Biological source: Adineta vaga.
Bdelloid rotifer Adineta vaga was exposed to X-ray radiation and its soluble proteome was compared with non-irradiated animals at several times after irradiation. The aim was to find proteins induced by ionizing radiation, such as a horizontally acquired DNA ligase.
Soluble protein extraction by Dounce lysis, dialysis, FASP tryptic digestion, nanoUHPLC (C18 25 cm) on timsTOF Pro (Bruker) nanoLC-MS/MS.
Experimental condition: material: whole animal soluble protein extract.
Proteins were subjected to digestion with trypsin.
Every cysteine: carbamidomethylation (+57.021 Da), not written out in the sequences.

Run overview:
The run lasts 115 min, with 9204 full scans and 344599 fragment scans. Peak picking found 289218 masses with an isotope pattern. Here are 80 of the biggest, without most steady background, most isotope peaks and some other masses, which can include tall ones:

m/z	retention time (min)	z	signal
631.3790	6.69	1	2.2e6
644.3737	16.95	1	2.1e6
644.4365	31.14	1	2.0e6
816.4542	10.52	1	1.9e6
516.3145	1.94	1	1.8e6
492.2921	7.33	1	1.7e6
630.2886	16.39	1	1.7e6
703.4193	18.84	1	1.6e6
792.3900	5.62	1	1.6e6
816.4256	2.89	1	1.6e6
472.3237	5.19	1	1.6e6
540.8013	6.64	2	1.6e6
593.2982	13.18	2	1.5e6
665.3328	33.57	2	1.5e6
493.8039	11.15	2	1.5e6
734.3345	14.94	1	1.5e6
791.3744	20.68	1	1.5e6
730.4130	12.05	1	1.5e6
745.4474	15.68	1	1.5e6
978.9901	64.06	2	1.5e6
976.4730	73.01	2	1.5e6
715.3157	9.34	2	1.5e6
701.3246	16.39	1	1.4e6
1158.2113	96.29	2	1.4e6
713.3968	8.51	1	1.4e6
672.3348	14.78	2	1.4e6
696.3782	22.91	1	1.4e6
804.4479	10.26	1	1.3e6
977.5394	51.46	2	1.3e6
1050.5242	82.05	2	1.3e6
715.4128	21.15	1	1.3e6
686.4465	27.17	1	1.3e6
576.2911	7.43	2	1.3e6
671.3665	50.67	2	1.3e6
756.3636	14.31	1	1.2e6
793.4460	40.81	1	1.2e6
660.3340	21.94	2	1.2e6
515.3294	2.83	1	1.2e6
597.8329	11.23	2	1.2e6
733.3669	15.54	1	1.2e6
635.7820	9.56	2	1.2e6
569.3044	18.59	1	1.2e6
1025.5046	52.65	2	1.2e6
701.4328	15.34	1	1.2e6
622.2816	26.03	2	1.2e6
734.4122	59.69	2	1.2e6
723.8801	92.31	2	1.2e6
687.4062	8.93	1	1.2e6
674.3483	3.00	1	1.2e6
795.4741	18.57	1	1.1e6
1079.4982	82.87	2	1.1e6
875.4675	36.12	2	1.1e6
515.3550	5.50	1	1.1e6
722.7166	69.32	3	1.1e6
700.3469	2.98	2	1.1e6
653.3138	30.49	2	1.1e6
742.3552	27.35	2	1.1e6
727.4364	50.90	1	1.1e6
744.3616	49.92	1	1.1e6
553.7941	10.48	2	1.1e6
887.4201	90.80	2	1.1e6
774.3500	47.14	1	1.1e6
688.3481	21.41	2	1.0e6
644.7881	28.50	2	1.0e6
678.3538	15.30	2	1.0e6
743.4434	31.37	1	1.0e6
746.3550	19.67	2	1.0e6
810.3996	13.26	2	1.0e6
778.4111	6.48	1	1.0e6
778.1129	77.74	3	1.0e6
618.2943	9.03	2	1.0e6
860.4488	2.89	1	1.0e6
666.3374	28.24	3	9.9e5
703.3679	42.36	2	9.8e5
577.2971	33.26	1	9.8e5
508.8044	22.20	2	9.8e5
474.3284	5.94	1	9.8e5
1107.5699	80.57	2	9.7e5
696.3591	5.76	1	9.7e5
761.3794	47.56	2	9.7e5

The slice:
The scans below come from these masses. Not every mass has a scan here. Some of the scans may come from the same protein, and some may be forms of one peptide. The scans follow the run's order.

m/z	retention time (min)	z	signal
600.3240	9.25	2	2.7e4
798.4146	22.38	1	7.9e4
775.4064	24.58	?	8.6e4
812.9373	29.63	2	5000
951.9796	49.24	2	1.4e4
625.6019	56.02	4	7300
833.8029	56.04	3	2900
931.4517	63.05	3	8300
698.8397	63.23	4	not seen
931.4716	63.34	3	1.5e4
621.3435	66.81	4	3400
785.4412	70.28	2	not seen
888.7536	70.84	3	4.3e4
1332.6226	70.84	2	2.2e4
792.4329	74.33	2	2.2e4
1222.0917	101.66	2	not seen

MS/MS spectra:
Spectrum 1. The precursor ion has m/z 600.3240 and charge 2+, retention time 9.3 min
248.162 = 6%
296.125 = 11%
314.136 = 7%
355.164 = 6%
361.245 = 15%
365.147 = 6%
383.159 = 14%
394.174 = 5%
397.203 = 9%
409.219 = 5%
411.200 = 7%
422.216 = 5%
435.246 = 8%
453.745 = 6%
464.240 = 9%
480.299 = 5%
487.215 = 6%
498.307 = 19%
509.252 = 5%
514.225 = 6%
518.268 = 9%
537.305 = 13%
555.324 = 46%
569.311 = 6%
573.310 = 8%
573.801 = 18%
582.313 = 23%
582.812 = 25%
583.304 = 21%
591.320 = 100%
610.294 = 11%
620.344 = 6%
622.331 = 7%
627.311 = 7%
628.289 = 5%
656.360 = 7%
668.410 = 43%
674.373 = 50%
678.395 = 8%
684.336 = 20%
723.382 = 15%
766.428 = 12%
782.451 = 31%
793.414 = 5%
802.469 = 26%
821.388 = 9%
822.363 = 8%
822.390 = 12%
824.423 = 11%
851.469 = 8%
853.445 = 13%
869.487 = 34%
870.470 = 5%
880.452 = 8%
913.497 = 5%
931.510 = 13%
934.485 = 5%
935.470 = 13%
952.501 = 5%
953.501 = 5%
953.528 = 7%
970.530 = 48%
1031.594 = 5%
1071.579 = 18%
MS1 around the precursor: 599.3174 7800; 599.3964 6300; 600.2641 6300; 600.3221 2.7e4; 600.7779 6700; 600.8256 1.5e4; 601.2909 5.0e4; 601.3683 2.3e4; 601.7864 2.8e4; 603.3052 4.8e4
Sequences that fit: {"QTTSNLGHLTK": "99%"}
Labelled peaks:
ion	m/z
y2	248.16
b3-NH3	314.14
y3	361.25
internal GHLT	409.22
b8-H2O++	411.20
internal NLGH	422.22
y8++	435.25
y4-H2O	480.30
y4	498.31
b5-H2O	514.23
b10-H2O++	518.27
y5	555.32
prec-H2O++	591.32
b6-H2O	627.31
b6-NH3	628.29
y6	668.41
b7-H2O	684.34
y7	782.45
b8-H2O	821.39
b8-NH3	822.36
y8-H2O	851.47
y8	869.49
b9-H2O	934.49
b9-NH3	935.47
b9	952.50
y9-NH3	953.50
y9	970.53
y10	1071.58

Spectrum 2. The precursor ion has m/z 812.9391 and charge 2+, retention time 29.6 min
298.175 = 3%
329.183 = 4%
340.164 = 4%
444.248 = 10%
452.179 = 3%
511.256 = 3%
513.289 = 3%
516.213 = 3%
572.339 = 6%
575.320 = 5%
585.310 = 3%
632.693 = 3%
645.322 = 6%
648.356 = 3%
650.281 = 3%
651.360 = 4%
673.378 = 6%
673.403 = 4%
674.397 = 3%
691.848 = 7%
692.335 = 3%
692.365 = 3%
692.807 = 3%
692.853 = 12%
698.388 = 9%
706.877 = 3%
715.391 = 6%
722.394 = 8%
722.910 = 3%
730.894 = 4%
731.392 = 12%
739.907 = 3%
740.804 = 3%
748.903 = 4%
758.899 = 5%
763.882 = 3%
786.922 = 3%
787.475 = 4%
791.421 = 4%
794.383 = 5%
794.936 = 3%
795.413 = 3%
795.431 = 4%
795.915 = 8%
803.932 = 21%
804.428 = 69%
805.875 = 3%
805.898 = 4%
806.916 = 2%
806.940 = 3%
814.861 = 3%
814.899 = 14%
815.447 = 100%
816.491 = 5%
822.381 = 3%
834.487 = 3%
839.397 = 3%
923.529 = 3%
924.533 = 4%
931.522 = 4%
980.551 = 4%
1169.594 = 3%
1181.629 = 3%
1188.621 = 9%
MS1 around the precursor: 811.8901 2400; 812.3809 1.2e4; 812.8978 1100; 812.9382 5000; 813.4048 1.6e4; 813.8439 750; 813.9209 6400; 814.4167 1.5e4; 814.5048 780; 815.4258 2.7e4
Compared with scan 1, the neutral mass is about 425.23 Da heavier. Moved by the same mass: scan 1's y2 to 673.38 (y6 here), y4 to 923.53 (y8 here), y5 to 980.55 (y9 here).
Sequences that fit: {"QTTSNLGHLTKPSIQ": "99%"}
Labelled peaks:
ion	m/z
internal PSI	298.18
y3-H2O	329.18
y4	444.25
y5	572.34
b6	645.32
y6	673.38
y13++	698.39
b14-H2O++	730.89
b14-NH3++	731.39
b14++	739.91
y14++	748.90
prec-H2O++	803.93
prec-NH3++	804.43
b8-NH3	822.38
b8	839.40
y8	923.53
y9	980.55
b11	1181.63

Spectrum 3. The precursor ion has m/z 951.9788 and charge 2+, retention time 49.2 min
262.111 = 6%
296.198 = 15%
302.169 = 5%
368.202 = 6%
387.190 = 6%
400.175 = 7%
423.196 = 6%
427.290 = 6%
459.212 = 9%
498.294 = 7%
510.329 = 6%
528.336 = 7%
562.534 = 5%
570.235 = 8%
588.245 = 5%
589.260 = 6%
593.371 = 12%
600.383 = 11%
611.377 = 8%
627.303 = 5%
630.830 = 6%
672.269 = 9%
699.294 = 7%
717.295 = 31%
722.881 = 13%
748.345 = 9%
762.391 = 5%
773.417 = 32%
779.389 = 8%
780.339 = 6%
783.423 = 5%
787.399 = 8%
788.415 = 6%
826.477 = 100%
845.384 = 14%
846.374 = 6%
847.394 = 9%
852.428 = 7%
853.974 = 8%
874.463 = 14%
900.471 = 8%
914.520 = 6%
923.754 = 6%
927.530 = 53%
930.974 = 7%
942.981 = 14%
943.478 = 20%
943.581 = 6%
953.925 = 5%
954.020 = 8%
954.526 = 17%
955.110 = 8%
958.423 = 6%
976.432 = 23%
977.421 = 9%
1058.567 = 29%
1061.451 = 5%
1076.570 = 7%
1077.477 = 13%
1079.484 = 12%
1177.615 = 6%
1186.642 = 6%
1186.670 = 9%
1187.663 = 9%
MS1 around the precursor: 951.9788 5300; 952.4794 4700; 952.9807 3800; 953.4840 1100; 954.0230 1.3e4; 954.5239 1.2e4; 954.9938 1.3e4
Sequences that fit: {"SLEEEEKMTPEQLAIR": "99%"}
Labelled peaks:
ion	m/z
a3	302.17
internal EEK	387.19
b4	459.21
b5-H2O	570.24
b5	588.25
y5	600.38
b6-H2O	699.29
b6	717.30
y12++	722.88
y13++	787.40
y7	826.48
b7	845.38
y8	927.53
prec-H2O++	942.98
prec-NH3++	943.48
b8-H2O	958.42
b8	976.43
y9	1058.57
b9	1077.48
y10	1186.67
y10 13C	1187.66

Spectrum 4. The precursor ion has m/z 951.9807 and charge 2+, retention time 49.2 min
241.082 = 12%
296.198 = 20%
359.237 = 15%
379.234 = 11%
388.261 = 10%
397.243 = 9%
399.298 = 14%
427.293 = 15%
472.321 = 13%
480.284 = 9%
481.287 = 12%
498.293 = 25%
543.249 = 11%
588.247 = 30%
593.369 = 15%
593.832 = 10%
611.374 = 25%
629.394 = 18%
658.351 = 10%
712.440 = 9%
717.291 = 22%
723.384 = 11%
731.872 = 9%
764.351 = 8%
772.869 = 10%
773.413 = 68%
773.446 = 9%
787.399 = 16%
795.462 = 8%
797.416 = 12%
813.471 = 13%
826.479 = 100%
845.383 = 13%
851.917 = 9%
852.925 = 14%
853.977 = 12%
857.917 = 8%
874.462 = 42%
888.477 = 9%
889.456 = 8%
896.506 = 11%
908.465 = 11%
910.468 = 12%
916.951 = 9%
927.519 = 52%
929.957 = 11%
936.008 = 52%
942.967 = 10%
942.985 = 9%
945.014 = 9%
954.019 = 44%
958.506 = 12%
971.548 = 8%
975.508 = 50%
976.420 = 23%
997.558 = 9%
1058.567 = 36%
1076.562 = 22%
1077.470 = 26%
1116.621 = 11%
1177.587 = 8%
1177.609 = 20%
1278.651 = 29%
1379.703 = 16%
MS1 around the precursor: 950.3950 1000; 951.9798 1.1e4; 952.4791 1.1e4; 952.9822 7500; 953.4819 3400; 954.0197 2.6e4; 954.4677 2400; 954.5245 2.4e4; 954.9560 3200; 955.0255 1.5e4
The same precursor as scan 3 and at about the same time. The peaks in common include that scan's b6, b7, b8, b9, y7, y8, y9 and y13++.
Sequences that fit: {"SLEEEEKMTPEQLAIR": "99%"}
Labelled peaks:
ion	m/z
y3	359.24
y4	472.32
b5	588.25
y10++	593.83
y11++	658.35
b6	717.29
b13-NH3++	764.35
b13++	772.87
y13++	787.40
y7	826.48
b7	845.38
y14++	851.92
y15++	908.47
y8	927.52
prec-H2O++	942.97
b8	976.42
y9	1058.57
b9	1077.47

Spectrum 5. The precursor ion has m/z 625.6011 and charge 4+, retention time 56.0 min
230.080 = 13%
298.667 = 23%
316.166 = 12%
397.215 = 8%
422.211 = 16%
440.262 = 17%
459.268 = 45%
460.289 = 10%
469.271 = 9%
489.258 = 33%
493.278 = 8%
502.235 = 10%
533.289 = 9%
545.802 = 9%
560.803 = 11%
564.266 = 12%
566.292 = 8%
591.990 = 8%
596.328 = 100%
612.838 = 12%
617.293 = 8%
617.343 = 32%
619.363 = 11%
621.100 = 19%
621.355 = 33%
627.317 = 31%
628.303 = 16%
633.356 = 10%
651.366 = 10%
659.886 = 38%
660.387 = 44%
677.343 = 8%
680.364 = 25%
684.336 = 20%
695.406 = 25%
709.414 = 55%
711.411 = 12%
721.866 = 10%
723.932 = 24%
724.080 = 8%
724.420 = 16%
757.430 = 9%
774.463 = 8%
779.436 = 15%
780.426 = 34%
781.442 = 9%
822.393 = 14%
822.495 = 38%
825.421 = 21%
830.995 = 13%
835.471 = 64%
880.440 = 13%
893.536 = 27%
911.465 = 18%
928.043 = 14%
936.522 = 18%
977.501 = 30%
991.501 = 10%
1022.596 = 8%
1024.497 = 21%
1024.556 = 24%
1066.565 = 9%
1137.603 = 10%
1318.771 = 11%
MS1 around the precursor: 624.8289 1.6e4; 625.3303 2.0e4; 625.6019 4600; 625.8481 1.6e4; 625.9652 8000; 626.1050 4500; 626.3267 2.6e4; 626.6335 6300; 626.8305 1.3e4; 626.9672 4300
Sequences that fit: {"QTTSNLGHLTKPSIQALIHGLNR": "99%"}
Labelled peaks:
ion	m/z
y5++	298.67
y12+++	440.26
y4	459.27
y5	596.33
prec-H2O++++	621.10
prec-NH3++++	621.36
b6-H2O	627.32
b6-NH3	628.30
y12-NH3++	651.37
y12++	659.89
y12++ 13C	660.39
b7-H2O	684.34
y6	709.41
y13++	723.93
y21+++	757.43
y14++	774.46
y7	822.50
y15++	831.00
y8	893.54
y17++	928.04
y12	1318.77
Looks chimeric with: QVLMFSATLNK [z=2] - y6 633.36, y7 780.43, y8 911.47, y9 1024.56

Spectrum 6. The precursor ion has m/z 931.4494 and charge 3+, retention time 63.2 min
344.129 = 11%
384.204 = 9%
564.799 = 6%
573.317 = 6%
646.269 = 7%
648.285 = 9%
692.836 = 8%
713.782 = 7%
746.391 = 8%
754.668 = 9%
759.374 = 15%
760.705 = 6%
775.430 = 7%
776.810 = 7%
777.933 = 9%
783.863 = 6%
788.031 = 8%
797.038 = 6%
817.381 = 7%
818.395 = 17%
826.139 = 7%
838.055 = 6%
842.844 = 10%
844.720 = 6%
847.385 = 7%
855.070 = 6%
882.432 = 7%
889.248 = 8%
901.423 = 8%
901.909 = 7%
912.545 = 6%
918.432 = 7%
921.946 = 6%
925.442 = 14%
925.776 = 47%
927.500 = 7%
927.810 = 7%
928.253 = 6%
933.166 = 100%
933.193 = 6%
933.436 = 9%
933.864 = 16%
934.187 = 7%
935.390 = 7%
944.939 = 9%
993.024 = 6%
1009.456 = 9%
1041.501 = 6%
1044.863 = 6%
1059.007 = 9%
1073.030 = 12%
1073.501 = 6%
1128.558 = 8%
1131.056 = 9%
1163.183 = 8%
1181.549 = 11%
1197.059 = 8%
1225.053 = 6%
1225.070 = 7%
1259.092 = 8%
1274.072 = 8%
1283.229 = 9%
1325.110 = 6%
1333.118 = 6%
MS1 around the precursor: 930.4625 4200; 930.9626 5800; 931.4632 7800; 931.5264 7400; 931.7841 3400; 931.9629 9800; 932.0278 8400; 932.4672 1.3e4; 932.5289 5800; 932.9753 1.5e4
Sequences that fit: {"KSWMDGLTIQDFNQHSEQNTSVVK": "90%"}
Labelled peaks:
ion	m/z
b3-H2O	384.20
b5	648.29
y13++	759.37
y7	775.43
b7	818.40
b15++	901.42
prec-H2O+++	925.44
prec-NH3+++	925.78
b16++	944.94
b17++	1009.46
y19++	1073.03
b18++	1073.50
y10	1128.56
b22++	1274.07

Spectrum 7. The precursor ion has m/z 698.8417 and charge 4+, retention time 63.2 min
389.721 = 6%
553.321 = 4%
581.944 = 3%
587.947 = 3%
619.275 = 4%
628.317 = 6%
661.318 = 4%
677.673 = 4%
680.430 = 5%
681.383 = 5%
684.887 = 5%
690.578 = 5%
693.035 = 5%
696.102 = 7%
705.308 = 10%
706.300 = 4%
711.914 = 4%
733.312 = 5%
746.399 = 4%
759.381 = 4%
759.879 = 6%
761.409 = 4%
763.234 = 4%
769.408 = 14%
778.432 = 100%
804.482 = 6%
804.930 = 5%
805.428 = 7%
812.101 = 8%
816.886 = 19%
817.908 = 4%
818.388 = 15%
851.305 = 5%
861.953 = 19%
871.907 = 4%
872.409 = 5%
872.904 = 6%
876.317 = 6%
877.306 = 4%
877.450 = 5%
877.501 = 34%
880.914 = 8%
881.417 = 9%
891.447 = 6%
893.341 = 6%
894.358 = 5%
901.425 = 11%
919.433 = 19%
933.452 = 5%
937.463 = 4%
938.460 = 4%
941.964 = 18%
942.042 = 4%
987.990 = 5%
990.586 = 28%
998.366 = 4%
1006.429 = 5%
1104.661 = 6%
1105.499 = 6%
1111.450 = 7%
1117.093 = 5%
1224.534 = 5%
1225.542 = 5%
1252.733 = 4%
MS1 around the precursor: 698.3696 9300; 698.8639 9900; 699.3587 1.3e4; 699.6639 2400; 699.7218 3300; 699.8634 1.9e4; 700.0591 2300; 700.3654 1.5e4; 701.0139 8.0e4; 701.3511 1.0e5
The same neutral mass as scan 6, in a different charge state and at about the same time. Shared peaks include that scan's b7, b15++ and y13++.
Sequences that fit: {"KSWMDGLTIQDFNQHSEQNTSVVK": "90%"}
Labelled peaks:
ion	m/z
b6	705.31
y13++	759.38
y13++ 13C	759.88
y14++	816.89
b7	818.39
y15-H2O++	871.91
y15-NH3++	872.41
y15-NH3++ 13C	872.90
y15++	880.91
y15++ 13C	881.42
a8	891.45
b15++	901.43
b8	919.43
y16++	937.46
y17++	987.99
b21++	1224.53

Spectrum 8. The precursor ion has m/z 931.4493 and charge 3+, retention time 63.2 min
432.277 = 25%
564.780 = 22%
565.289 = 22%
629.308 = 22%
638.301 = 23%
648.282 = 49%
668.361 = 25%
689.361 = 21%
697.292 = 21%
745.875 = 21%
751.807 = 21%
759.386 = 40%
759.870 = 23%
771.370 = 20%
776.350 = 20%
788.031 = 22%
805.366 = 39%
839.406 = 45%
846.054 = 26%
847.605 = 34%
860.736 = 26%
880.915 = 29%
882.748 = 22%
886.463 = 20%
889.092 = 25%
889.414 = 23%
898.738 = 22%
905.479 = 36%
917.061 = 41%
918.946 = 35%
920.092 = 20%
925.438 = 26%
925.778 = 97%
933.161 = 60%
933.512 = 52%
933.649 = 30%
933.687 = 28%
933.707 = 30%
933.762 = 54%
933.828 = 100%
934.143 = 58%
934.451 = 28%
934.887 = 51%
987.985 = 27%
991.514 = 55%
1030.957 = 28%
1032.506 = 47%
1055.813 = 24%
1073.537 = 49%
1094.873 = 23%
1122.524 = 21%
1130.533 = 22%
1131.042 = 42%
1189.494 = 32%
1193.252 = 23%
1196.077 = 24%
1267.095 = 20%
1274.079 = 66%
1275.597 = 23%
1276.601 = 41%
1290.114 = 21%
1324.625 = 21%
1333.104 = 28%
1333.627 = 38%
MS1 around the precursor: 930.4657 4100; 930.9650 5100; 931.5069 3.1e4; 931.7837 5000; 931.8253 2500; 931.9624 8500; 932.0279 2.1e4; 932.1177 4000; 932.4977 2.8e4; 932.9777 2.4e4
Sequences that fit: {"KSWMDGLTIQDFNQHSEQNTSVVK": "90%"}
Labelled peaks:
ion	m/z
y4	432.28
y10++	564.78
b11-H2O++	629.31
b11++	638.30
b5	648.28
b13-H2O++	759.87
y15++	880.92
y8-H2O	886.46
prec-H2O+++	925.44
prec-NH3+++	925.78
y17++	987.99
y9	991.51
b9	1032.51
y20++	1130.53
y20++ 13C	1131.04
y21++	1196.08
b22++	1274.08
b11	1275.60

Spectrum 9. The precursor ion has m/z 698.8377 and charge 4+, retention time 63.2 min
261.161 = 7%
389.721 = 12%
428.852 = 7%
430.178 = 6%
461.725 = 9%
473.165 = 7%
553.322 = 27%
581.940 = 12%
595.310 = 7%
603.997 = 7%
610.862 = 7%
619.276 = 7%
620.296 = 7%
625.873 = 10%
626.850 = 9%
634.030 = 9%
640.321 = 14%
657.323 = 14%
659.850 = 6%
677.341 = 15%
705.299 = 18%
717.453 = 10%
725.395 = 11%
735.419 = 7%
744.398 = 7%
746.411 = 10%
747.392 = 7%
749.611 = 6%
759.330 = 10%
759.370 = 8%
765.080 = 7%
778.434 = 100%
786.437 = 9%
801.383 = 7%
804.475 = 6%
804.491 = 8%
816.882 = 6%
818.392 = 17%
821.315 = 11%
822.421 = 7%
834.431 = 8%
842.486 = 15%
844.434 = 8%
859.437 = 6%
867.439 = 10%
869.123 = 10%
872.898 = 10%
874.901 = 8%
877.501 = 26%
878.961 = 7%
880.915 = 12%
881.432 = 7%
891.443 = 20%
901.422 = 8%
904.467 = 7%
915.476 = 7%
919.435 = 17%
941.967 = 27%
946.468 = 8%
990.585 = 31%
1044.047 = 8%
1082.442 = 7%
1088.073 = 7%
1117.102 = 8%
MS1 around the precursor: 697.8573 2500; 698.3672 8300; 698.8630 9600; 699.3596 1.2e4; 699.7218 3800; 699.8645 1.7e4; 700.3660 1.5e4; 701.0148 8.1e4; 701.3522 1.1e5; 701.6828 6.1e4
Same neutral mass as scan 6, at another charge and at about the same time. The peaks in common include that scan's b7, b15++ and y13++.
Sequences that fit: {"KSWMDGLTIQDFNQHSEQNTSVVK": "90%"}
Labelled peaks:
ion	m/z
y11-NH3++	620.30
b6	705.30
y13++	759.37
y14++	816.88
b7	818.39
y15++	880.92
a8	891.44
b15++	901.42
y8	904.47
b8	919.44

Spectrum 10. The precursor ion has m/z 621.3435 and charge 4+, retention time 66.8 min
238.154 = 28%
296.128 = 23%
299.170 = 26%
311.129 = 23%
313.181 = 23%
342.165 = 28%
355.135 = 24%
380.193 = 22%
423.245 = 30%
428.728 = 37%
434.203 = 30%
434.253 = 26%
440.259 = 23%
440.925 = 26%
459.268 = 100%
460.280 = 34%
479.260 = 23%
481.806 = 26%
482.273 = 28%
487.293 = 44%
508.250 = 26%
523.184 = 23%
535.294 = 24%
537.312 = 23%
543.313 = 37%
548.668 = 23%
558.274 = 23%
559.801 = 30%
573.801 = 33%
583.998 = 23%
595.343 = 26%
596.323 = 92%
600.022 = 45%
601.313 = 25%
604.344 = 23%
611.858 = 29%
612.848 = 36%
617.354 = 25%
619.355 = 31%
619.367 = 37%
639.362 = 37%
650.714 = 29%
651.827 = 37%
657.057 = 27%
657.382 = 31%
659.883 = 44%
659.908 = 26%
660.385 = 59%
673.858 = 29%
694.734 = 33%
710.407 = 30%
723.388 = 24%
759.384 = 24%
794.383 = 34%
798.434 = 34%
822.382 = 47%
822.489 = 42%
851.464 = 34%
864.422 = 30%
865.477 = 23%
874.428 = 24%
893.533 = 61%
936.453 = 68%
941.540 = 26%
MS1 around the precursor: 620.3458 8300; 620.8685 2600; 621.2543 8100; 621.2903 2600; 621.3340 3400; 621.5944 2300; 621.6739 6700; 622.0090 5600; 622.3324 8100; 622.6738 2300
Compared with scan 5, this peptide measures about 17.03 Da lighter. Shared peaks include scan 5's y4, y5, y7, y8, y12++ and y12+++.
Sequences that fit: {"[-17.0265]-QTTSNLGHLTKPSIQALIHGLNR": "90%"}
Labelled peaks:
ion	m/z
b3-H2O	296.13
y12+++	440.26
y4	459.27
b11-H2O++	573.80
y5	596.32
y16+++	600.02
y12++	659.88
y12++ 13C	660.39
y19+++	694.73
a8	794.38
b8	822.38
y7	822.49
y8	893.53

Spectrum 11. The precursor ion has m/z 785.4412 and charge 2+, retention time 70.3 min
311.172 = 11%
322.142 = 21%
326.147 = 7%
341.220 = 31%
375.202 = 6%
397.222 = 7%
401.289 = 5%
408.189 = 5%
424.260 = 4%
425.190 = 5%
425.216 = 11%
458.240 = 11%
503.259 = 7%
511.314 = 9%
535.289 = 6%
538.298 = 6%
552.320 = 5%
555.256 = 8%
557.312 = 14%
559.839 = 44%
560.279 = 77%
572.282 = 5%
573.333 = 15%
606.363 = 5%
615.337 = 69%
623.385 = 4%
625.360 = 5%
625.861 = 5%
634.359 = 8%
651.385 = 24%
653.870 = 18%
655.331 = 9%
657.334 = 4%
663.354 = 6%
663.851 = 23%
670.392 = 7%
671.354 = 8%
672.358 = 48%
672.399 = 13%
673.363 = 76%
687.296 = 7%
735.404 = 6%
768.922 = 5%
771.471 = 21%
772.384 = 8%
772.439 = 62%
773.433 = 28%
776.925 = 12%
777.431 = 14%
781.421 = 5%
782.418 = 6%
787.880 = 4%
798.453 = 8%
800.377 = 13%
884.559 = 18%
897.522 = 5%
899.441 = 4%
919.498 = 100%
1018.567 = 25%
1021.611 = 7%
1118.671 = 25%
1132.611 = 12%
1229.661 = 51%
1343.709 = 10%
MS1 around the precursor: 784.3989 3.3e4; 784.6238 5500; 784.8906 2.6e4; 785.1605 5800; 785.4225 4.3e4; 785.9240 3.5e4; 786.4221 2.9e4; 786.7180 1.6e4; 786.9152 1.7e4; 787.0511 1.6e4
Sequences that fit: {"LINPNVFVLGQEAR": "99%"}
Labelled peaks:
ion	m/z
internal PNV	311.17
internal NPN	326.15
b3	341.22
y3	375.20
internal NPNV	425.22
internal PNVF	458.24
y4	503.26
b5-NH3	535.29
b5	552.32
internal PNVFV	557.31
y5	560.28
y11++	615.34
a6	623.39
b6-NH3	634.36
b6	651.39
y12-H2O++	663.35
y12-NH3++	663.85
internal PNVFVL	670.39
y12++	672.36
y6	673.36
y7	772.44
prec-NH3++	776.93
prec-NH3++ 13C	777.43
b7-NH3	781.42
b7	798.45
b8	897.52
y8	919.50
y9	1018.57
y10	1132.61
y11	1229.66
y12	1343.71

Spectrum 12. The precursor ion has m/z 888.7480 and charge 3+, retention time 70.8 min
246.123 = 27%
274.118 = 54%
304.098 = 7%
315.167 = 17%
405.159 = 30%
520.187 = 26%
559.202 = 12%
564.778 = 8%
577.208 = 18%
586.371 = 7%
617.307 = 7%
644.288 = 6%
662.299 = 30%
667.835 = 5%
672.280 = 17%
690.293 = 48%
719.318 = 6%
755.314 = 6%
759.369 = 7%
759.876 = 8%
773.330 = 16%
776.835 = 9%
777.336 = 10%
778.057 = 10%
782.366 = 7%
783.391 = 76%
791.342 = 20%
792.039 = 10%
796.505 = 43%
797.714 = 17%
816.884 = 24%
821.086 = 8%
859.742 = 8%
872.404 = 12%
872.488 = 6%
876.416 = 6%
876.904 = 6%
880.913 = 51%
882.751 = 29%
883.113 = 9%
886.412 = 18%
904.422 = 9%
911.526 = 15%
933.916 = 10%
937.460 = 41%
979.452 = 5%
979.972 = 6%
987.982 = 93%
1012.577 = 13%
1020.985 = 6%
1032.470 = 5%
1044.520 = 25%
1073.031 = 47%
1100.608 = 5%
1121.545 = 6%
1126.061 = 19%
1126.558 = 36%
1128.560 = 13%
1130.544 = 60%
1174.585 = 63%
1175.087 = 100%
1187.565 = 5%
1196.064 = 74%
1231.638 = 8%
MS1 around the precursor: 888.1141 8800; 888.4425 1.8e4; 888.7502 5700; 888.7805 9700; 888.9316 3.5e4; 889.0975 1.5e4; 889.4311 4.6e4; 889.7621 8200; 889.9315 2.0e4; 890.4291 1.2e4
Compared with scan 9, this peptide measures about 128.10 Da lighter. The peaks in common include scan 9's y13++, y14++ and y15++. Moved by the same mass: that scan's b6 to 577.21 (b5 here), b7 to 690.29 (b6 here), b8 to 791.34 (b7 here).
Sequences that fit: {"SWMDGLTIQDFNQHSEQNTSVVK": "90%"}
Labelled peaks:
ion	m/z
a2	246.12
b2	274.12
internal MDG	304.10
b3	405.16
b4	520.19
b5-H2O	559.20
b5	577.21
a6	662.30
b6-H2O	672.28
b6	690.29
y13++	759.37
y13++ 13C	759.88
b7-H2O	773.33
b7	791.34
y21+++	797.71
y14++	816.88
y22+++	859.74
y15-NH3++	872.40
y15++	880.91
prec-H2O+++	882.75
b8-H2O	886.41
b8	904.42
y16++	937.46
y17++	987.98
y18++	1044.52
y19++	1073.03
y20-H2O++	1121.55
y10	1128.56
y20++	1130.54
y21++	1196.06

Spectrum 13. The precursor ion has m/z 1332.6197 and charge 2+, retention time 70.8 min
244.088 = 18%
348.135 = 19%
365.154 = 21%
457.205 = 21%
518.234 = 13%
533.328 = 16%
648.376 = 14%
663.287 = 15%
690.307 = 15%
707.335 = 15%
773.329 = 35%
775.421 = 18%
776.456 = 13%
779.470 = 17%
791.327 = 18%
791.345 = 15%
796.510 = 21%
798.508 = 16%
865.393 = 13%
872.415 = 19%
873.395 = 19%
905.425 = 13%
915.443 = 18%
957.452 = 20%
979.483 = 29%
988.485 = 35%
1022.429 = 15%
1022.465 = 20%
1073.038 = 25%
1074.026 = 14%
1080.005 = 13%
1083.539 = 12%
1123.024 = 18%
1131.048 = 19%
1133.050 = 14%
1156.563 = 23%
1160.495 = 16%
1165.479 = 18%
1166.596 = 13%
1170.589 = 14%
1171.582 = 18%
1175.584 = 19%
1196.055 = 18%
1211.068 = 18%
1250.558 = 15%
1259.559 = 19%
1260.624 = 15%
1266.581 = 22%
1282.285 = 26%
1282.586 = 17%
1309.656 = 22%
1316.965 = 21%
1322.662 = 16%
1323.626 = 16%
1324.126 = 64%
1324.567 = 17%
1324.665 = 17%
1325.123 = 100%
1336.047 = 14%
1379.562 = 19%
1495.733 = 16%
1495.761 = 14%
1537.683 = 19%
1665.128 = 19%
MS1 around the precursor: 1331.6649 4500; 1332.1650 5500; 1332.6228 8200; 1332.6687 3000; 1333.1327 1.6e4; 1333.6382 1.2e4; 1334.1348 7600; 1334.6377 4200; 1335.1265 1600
The same neutral mass as scan 12, in a different charge state and at about the same time. Recurring here: that scan's b7, y19++ and y21++.
Sequences that fit: {"SWMDGLTIQDFNQHSEQNTSVVK": "90%"}
Labelled peaks:
ion	m/z
y5	533.33
b7-H2O	773.33
y7	775.42
b7	791.35
y15-NH3++	872.42
y17-NH3++	979.48
y19++	1073.04
b20++	1160.50
y21++	1196.06
b22-H2O++	1250.56
b22++	1259.56
prec-H2O++	1323.63
prec-NH3++	1324.13

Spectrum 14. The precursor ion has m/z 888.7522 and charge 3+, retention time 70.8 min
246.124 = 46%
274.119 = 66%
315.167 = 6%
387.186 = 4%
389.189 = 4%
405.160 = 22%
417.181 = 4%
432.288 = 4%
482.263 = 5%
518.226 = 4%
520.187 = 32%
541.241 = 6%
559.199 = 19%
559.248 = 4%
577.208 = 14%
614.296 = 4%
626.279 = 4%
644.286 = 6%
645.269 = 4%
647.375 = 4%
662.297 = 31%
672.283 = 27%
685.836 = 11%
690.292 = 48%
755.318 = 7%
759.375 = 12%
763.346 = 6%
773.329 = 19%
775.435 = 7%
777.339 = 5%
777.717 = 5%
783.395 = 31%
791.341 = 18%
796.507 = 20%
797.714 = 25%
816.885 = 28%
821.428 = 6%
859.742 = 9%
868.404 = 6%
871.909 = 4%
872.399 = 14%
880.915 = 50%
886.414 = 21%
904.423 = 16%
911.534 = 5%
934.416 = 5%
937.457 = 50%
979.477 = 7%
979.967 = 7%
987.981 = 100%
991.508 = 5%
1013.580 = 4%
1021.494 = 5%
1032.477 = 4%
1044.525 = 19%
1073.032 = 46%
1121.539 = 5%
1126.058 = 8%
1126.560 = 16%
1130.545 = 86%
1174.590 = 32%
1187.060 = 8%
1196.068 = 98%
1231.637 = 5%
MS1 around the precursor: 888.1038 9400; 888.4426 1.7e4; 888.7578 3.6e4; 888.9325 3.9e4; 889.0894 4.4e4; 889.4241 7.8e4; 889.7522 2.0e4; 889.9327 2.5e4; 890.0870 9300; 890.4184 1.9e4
Same neutral mass as scan 13, at another charge and at about the same time. Shared peaks include scan 13's b7, y7, y19++ and y21++.
Sequences that fit: {"SWMDGLTIQDFNQHSEQNTSVVK": "99%"}
Labelled peaks:
ion	m/z
a2	246.12
b2	274.12
internal DGLT	387.19
b3	405.16
internal MDGL	417.18
b4	520.19
b5-H2O	559.20
b5	577.21
y6	647.38
a6	662.30
b6-H2O	672.28
y12++	685.84
b6	690.29
y13++	759.38
a7	763.35
b7-H2O	773.33
y7	775.44
b7	791.34
y21+++	797.71
y14++	816.89
y22+++	859.74
y15-H2O++	871.91
y15-NH3++	872.40
y15++	880.92
b8-H2O	886.41
b8	904.42
y16++	937.46
y17++	987.98
y9	991.51
b9	1032.48
y18++	1044.53
y19++	1073.03
y20-H2O++	1121.54
y20++	1130.55
y21-H2O++	1187.06
y21++	1196.07

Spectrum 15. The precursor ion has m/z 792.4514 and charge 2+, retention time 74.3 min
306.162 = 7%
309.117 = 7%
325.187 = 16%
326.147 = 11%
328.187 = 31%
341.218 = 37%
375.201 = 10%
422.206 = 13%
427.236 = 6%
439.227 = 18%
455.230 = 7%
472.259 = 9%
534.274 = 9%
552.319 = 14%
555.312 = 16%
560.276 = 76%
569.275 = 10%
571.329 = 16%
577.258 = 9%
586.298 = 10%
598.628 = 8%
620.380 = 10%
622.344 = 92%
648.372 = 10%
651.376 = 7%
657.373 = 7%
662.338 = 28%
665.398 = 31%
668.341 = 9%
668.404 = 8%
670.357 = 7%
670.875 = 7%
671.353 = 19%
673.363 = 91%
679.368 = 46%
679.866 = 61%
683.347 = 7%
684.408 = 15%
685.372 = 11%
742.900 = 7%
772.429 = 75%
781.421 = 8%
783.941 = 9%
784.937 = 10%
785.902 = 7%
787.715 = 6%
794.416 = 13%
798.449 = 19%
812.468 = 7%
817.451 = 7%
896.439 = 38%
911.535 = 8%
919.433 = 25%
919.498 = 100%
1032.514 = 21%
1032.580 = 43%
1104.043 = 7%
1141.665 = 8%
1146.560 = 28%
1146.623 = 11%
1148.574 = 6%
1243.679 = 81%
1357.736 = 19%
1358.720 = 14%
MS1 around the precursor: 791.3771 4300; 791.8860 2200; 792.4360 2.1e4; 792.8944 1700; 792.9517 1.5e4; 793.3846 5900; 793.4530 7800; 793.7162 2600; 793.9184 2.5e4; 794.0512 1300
Sequences that fit: {"LINPNLFVLGQEAR": "99%"}
Labelled peaks:
ion	m/z
internal INP	325.19
internal NPN	326.15
b3	341.22
y3	375.20
internal INPN	439.23
internal PNLF	472.26
b5	552.32
y5	560.28
y11++	622.34
b6-NH3	648.37
b6	665.40
y12-H2O++	670.36
y6	673.36
y12++	679.37
y12++ 13C	679.87
internal PNLFVL	684.41
y7	772.43
prec-NH3++	783.94
b7	812.47
b8	911.54
y8	919.50
y9	1032.58
y10	1146.62
y11	1243.68
y12	1357.74

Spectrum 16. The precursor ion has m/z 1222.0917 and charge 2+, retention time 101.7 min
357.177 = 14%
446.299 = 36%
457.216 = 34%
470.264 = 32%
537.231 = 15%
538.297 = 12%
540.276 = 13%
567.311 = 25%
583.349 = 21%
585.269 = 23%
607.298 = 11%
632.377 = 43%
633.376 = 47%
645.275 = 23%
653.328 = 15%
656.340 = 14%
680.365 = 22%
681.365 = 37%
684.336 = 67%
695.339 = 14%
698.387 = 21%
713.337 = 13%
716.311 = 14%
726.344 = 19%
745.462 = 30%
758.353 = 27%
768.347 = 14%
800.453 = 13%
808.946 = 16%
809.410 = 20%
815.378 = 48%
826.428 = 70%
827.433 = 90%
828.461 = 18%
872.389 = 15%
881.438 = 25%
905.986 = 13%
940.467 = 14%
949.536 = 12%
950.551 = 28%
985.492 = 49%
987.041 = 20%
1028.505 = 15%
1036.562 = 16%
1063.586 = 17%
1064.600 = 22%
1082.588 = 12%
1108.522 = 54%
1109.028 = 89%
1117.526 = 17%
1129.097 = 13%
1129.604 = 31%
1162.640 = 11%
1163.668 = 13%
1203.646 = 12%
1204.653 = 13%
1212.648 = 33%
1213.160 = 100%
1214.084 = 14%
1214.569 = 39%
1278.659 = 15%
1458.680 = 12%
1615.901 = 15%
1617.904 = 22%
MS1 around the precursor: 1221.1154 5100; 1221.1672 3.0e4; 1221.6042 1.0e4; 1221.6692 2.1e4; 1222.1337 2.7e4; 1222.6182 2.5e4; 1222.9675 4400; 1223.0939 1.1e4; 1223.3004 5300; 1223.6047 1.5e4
Sequences that fit: {"AGVPMEVMGLMLGEFIDDYTVR": "99%"}
Labelled peaks:
ion	m/z
y4	538.30
b6	585.27
internal PMEVMG	645.28
y5	653.33
a7	656.34
b7	684.34
y6	768.35
b8	815.38
b9	872.39
y7	881.44
b10	985.49
y8	1028.51
y19++	1108.52
y19++ 13C	1109.03
y10	1214.57
y12	1458.68

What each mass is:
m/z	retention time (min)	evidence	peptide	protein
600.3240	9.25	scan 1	QTTSNLGHLTK	26S proteasome non-ATPase regulatory subunit 14 (A0A813V7S8)
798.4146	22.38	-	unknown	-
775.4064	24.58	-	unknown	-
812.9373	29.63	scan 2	QTTSNLGHLTKPSIQ	26S proteasome non-ATPase regulatory subunit 14 (A0A813V7S8)
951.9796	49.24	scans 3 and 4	SLEEEEKMTPEQLAIR	26S proteasome non-ATPase regulatory subunit 14 (A0A813V7S8)
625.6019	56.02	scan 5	QTTSNLGHLTKPSIQALIHGLNR	26S proteasome non-ATPase regulatory subunit 14 (A0A813V7S8)
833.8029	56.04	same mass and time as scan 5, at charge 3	QTTSNLGHLTKPSIQALIHGLNR	26S proteasome non-ATPase regulatory subunit 14 (A0A813V7S8)
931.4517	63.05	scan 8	KSWMDGLTIQDFNQHSEQNTSVVK	26S proteasome non-ATPase regulatory subunit 14 (A0A813V7S8)
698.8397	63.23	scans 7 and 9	KSWMDGLTIQDFNQHSEQNTSVVK	26S proteasome non-ATPase regulatory subunit 14 (A0A813V7S8)
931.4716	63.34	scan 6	KSWMDGLTIQDFNQHSEQNTSVVK	26S proteasome non-ATPase regulatory subunit 14 (A0A813V7S8)
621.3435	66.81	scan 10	[-17.0265]-QTTSNLGHLTKPSIQALIHGLNR	26S proteasome non-ATPase regulatory subunit 14 (A0A813V7S8)
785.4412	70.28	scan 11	LINPNVFVLGQEAR	26S proteasome non-ATPase regulatory subunit 14 (A0A813V7S8)
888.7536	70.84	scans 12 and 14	SWMDGLTIQDFNQHSEQNTSVVK	26S proteasome non-ATPase regulatory subunit 14 (A0A813V7S8)
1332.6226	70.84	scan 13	SWMDGLTIQDFNQHSEQNTSVVK	26S proteasome non-ATPase regulatory subunit 14 (A0A813V7S8)
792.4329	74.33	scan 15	LINPNLFVLGQEAR	a variant or close relative of 26S proteasome non-ATPase regulatory subunit 14 (A0A813V7S8)
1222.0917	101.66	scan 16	AGVPMEVMGLMLGEFIDDYTVR	a variant or close relative of 26S proteasome non-ATPase regulatory subunit 14 (A0A813V7S8)

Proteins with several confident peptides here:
- Scans 1, 2, 3, 4, 5, 6, 7, 8, 9, 10, 11, 12, 13, 14, 15 and 16: 9 peptides of 26S proteasome non-ATPase regulatory subunit 14 (EDS130_LOCUS6608, A0A813V7S8, Adineta ricciae) or of its close relatives.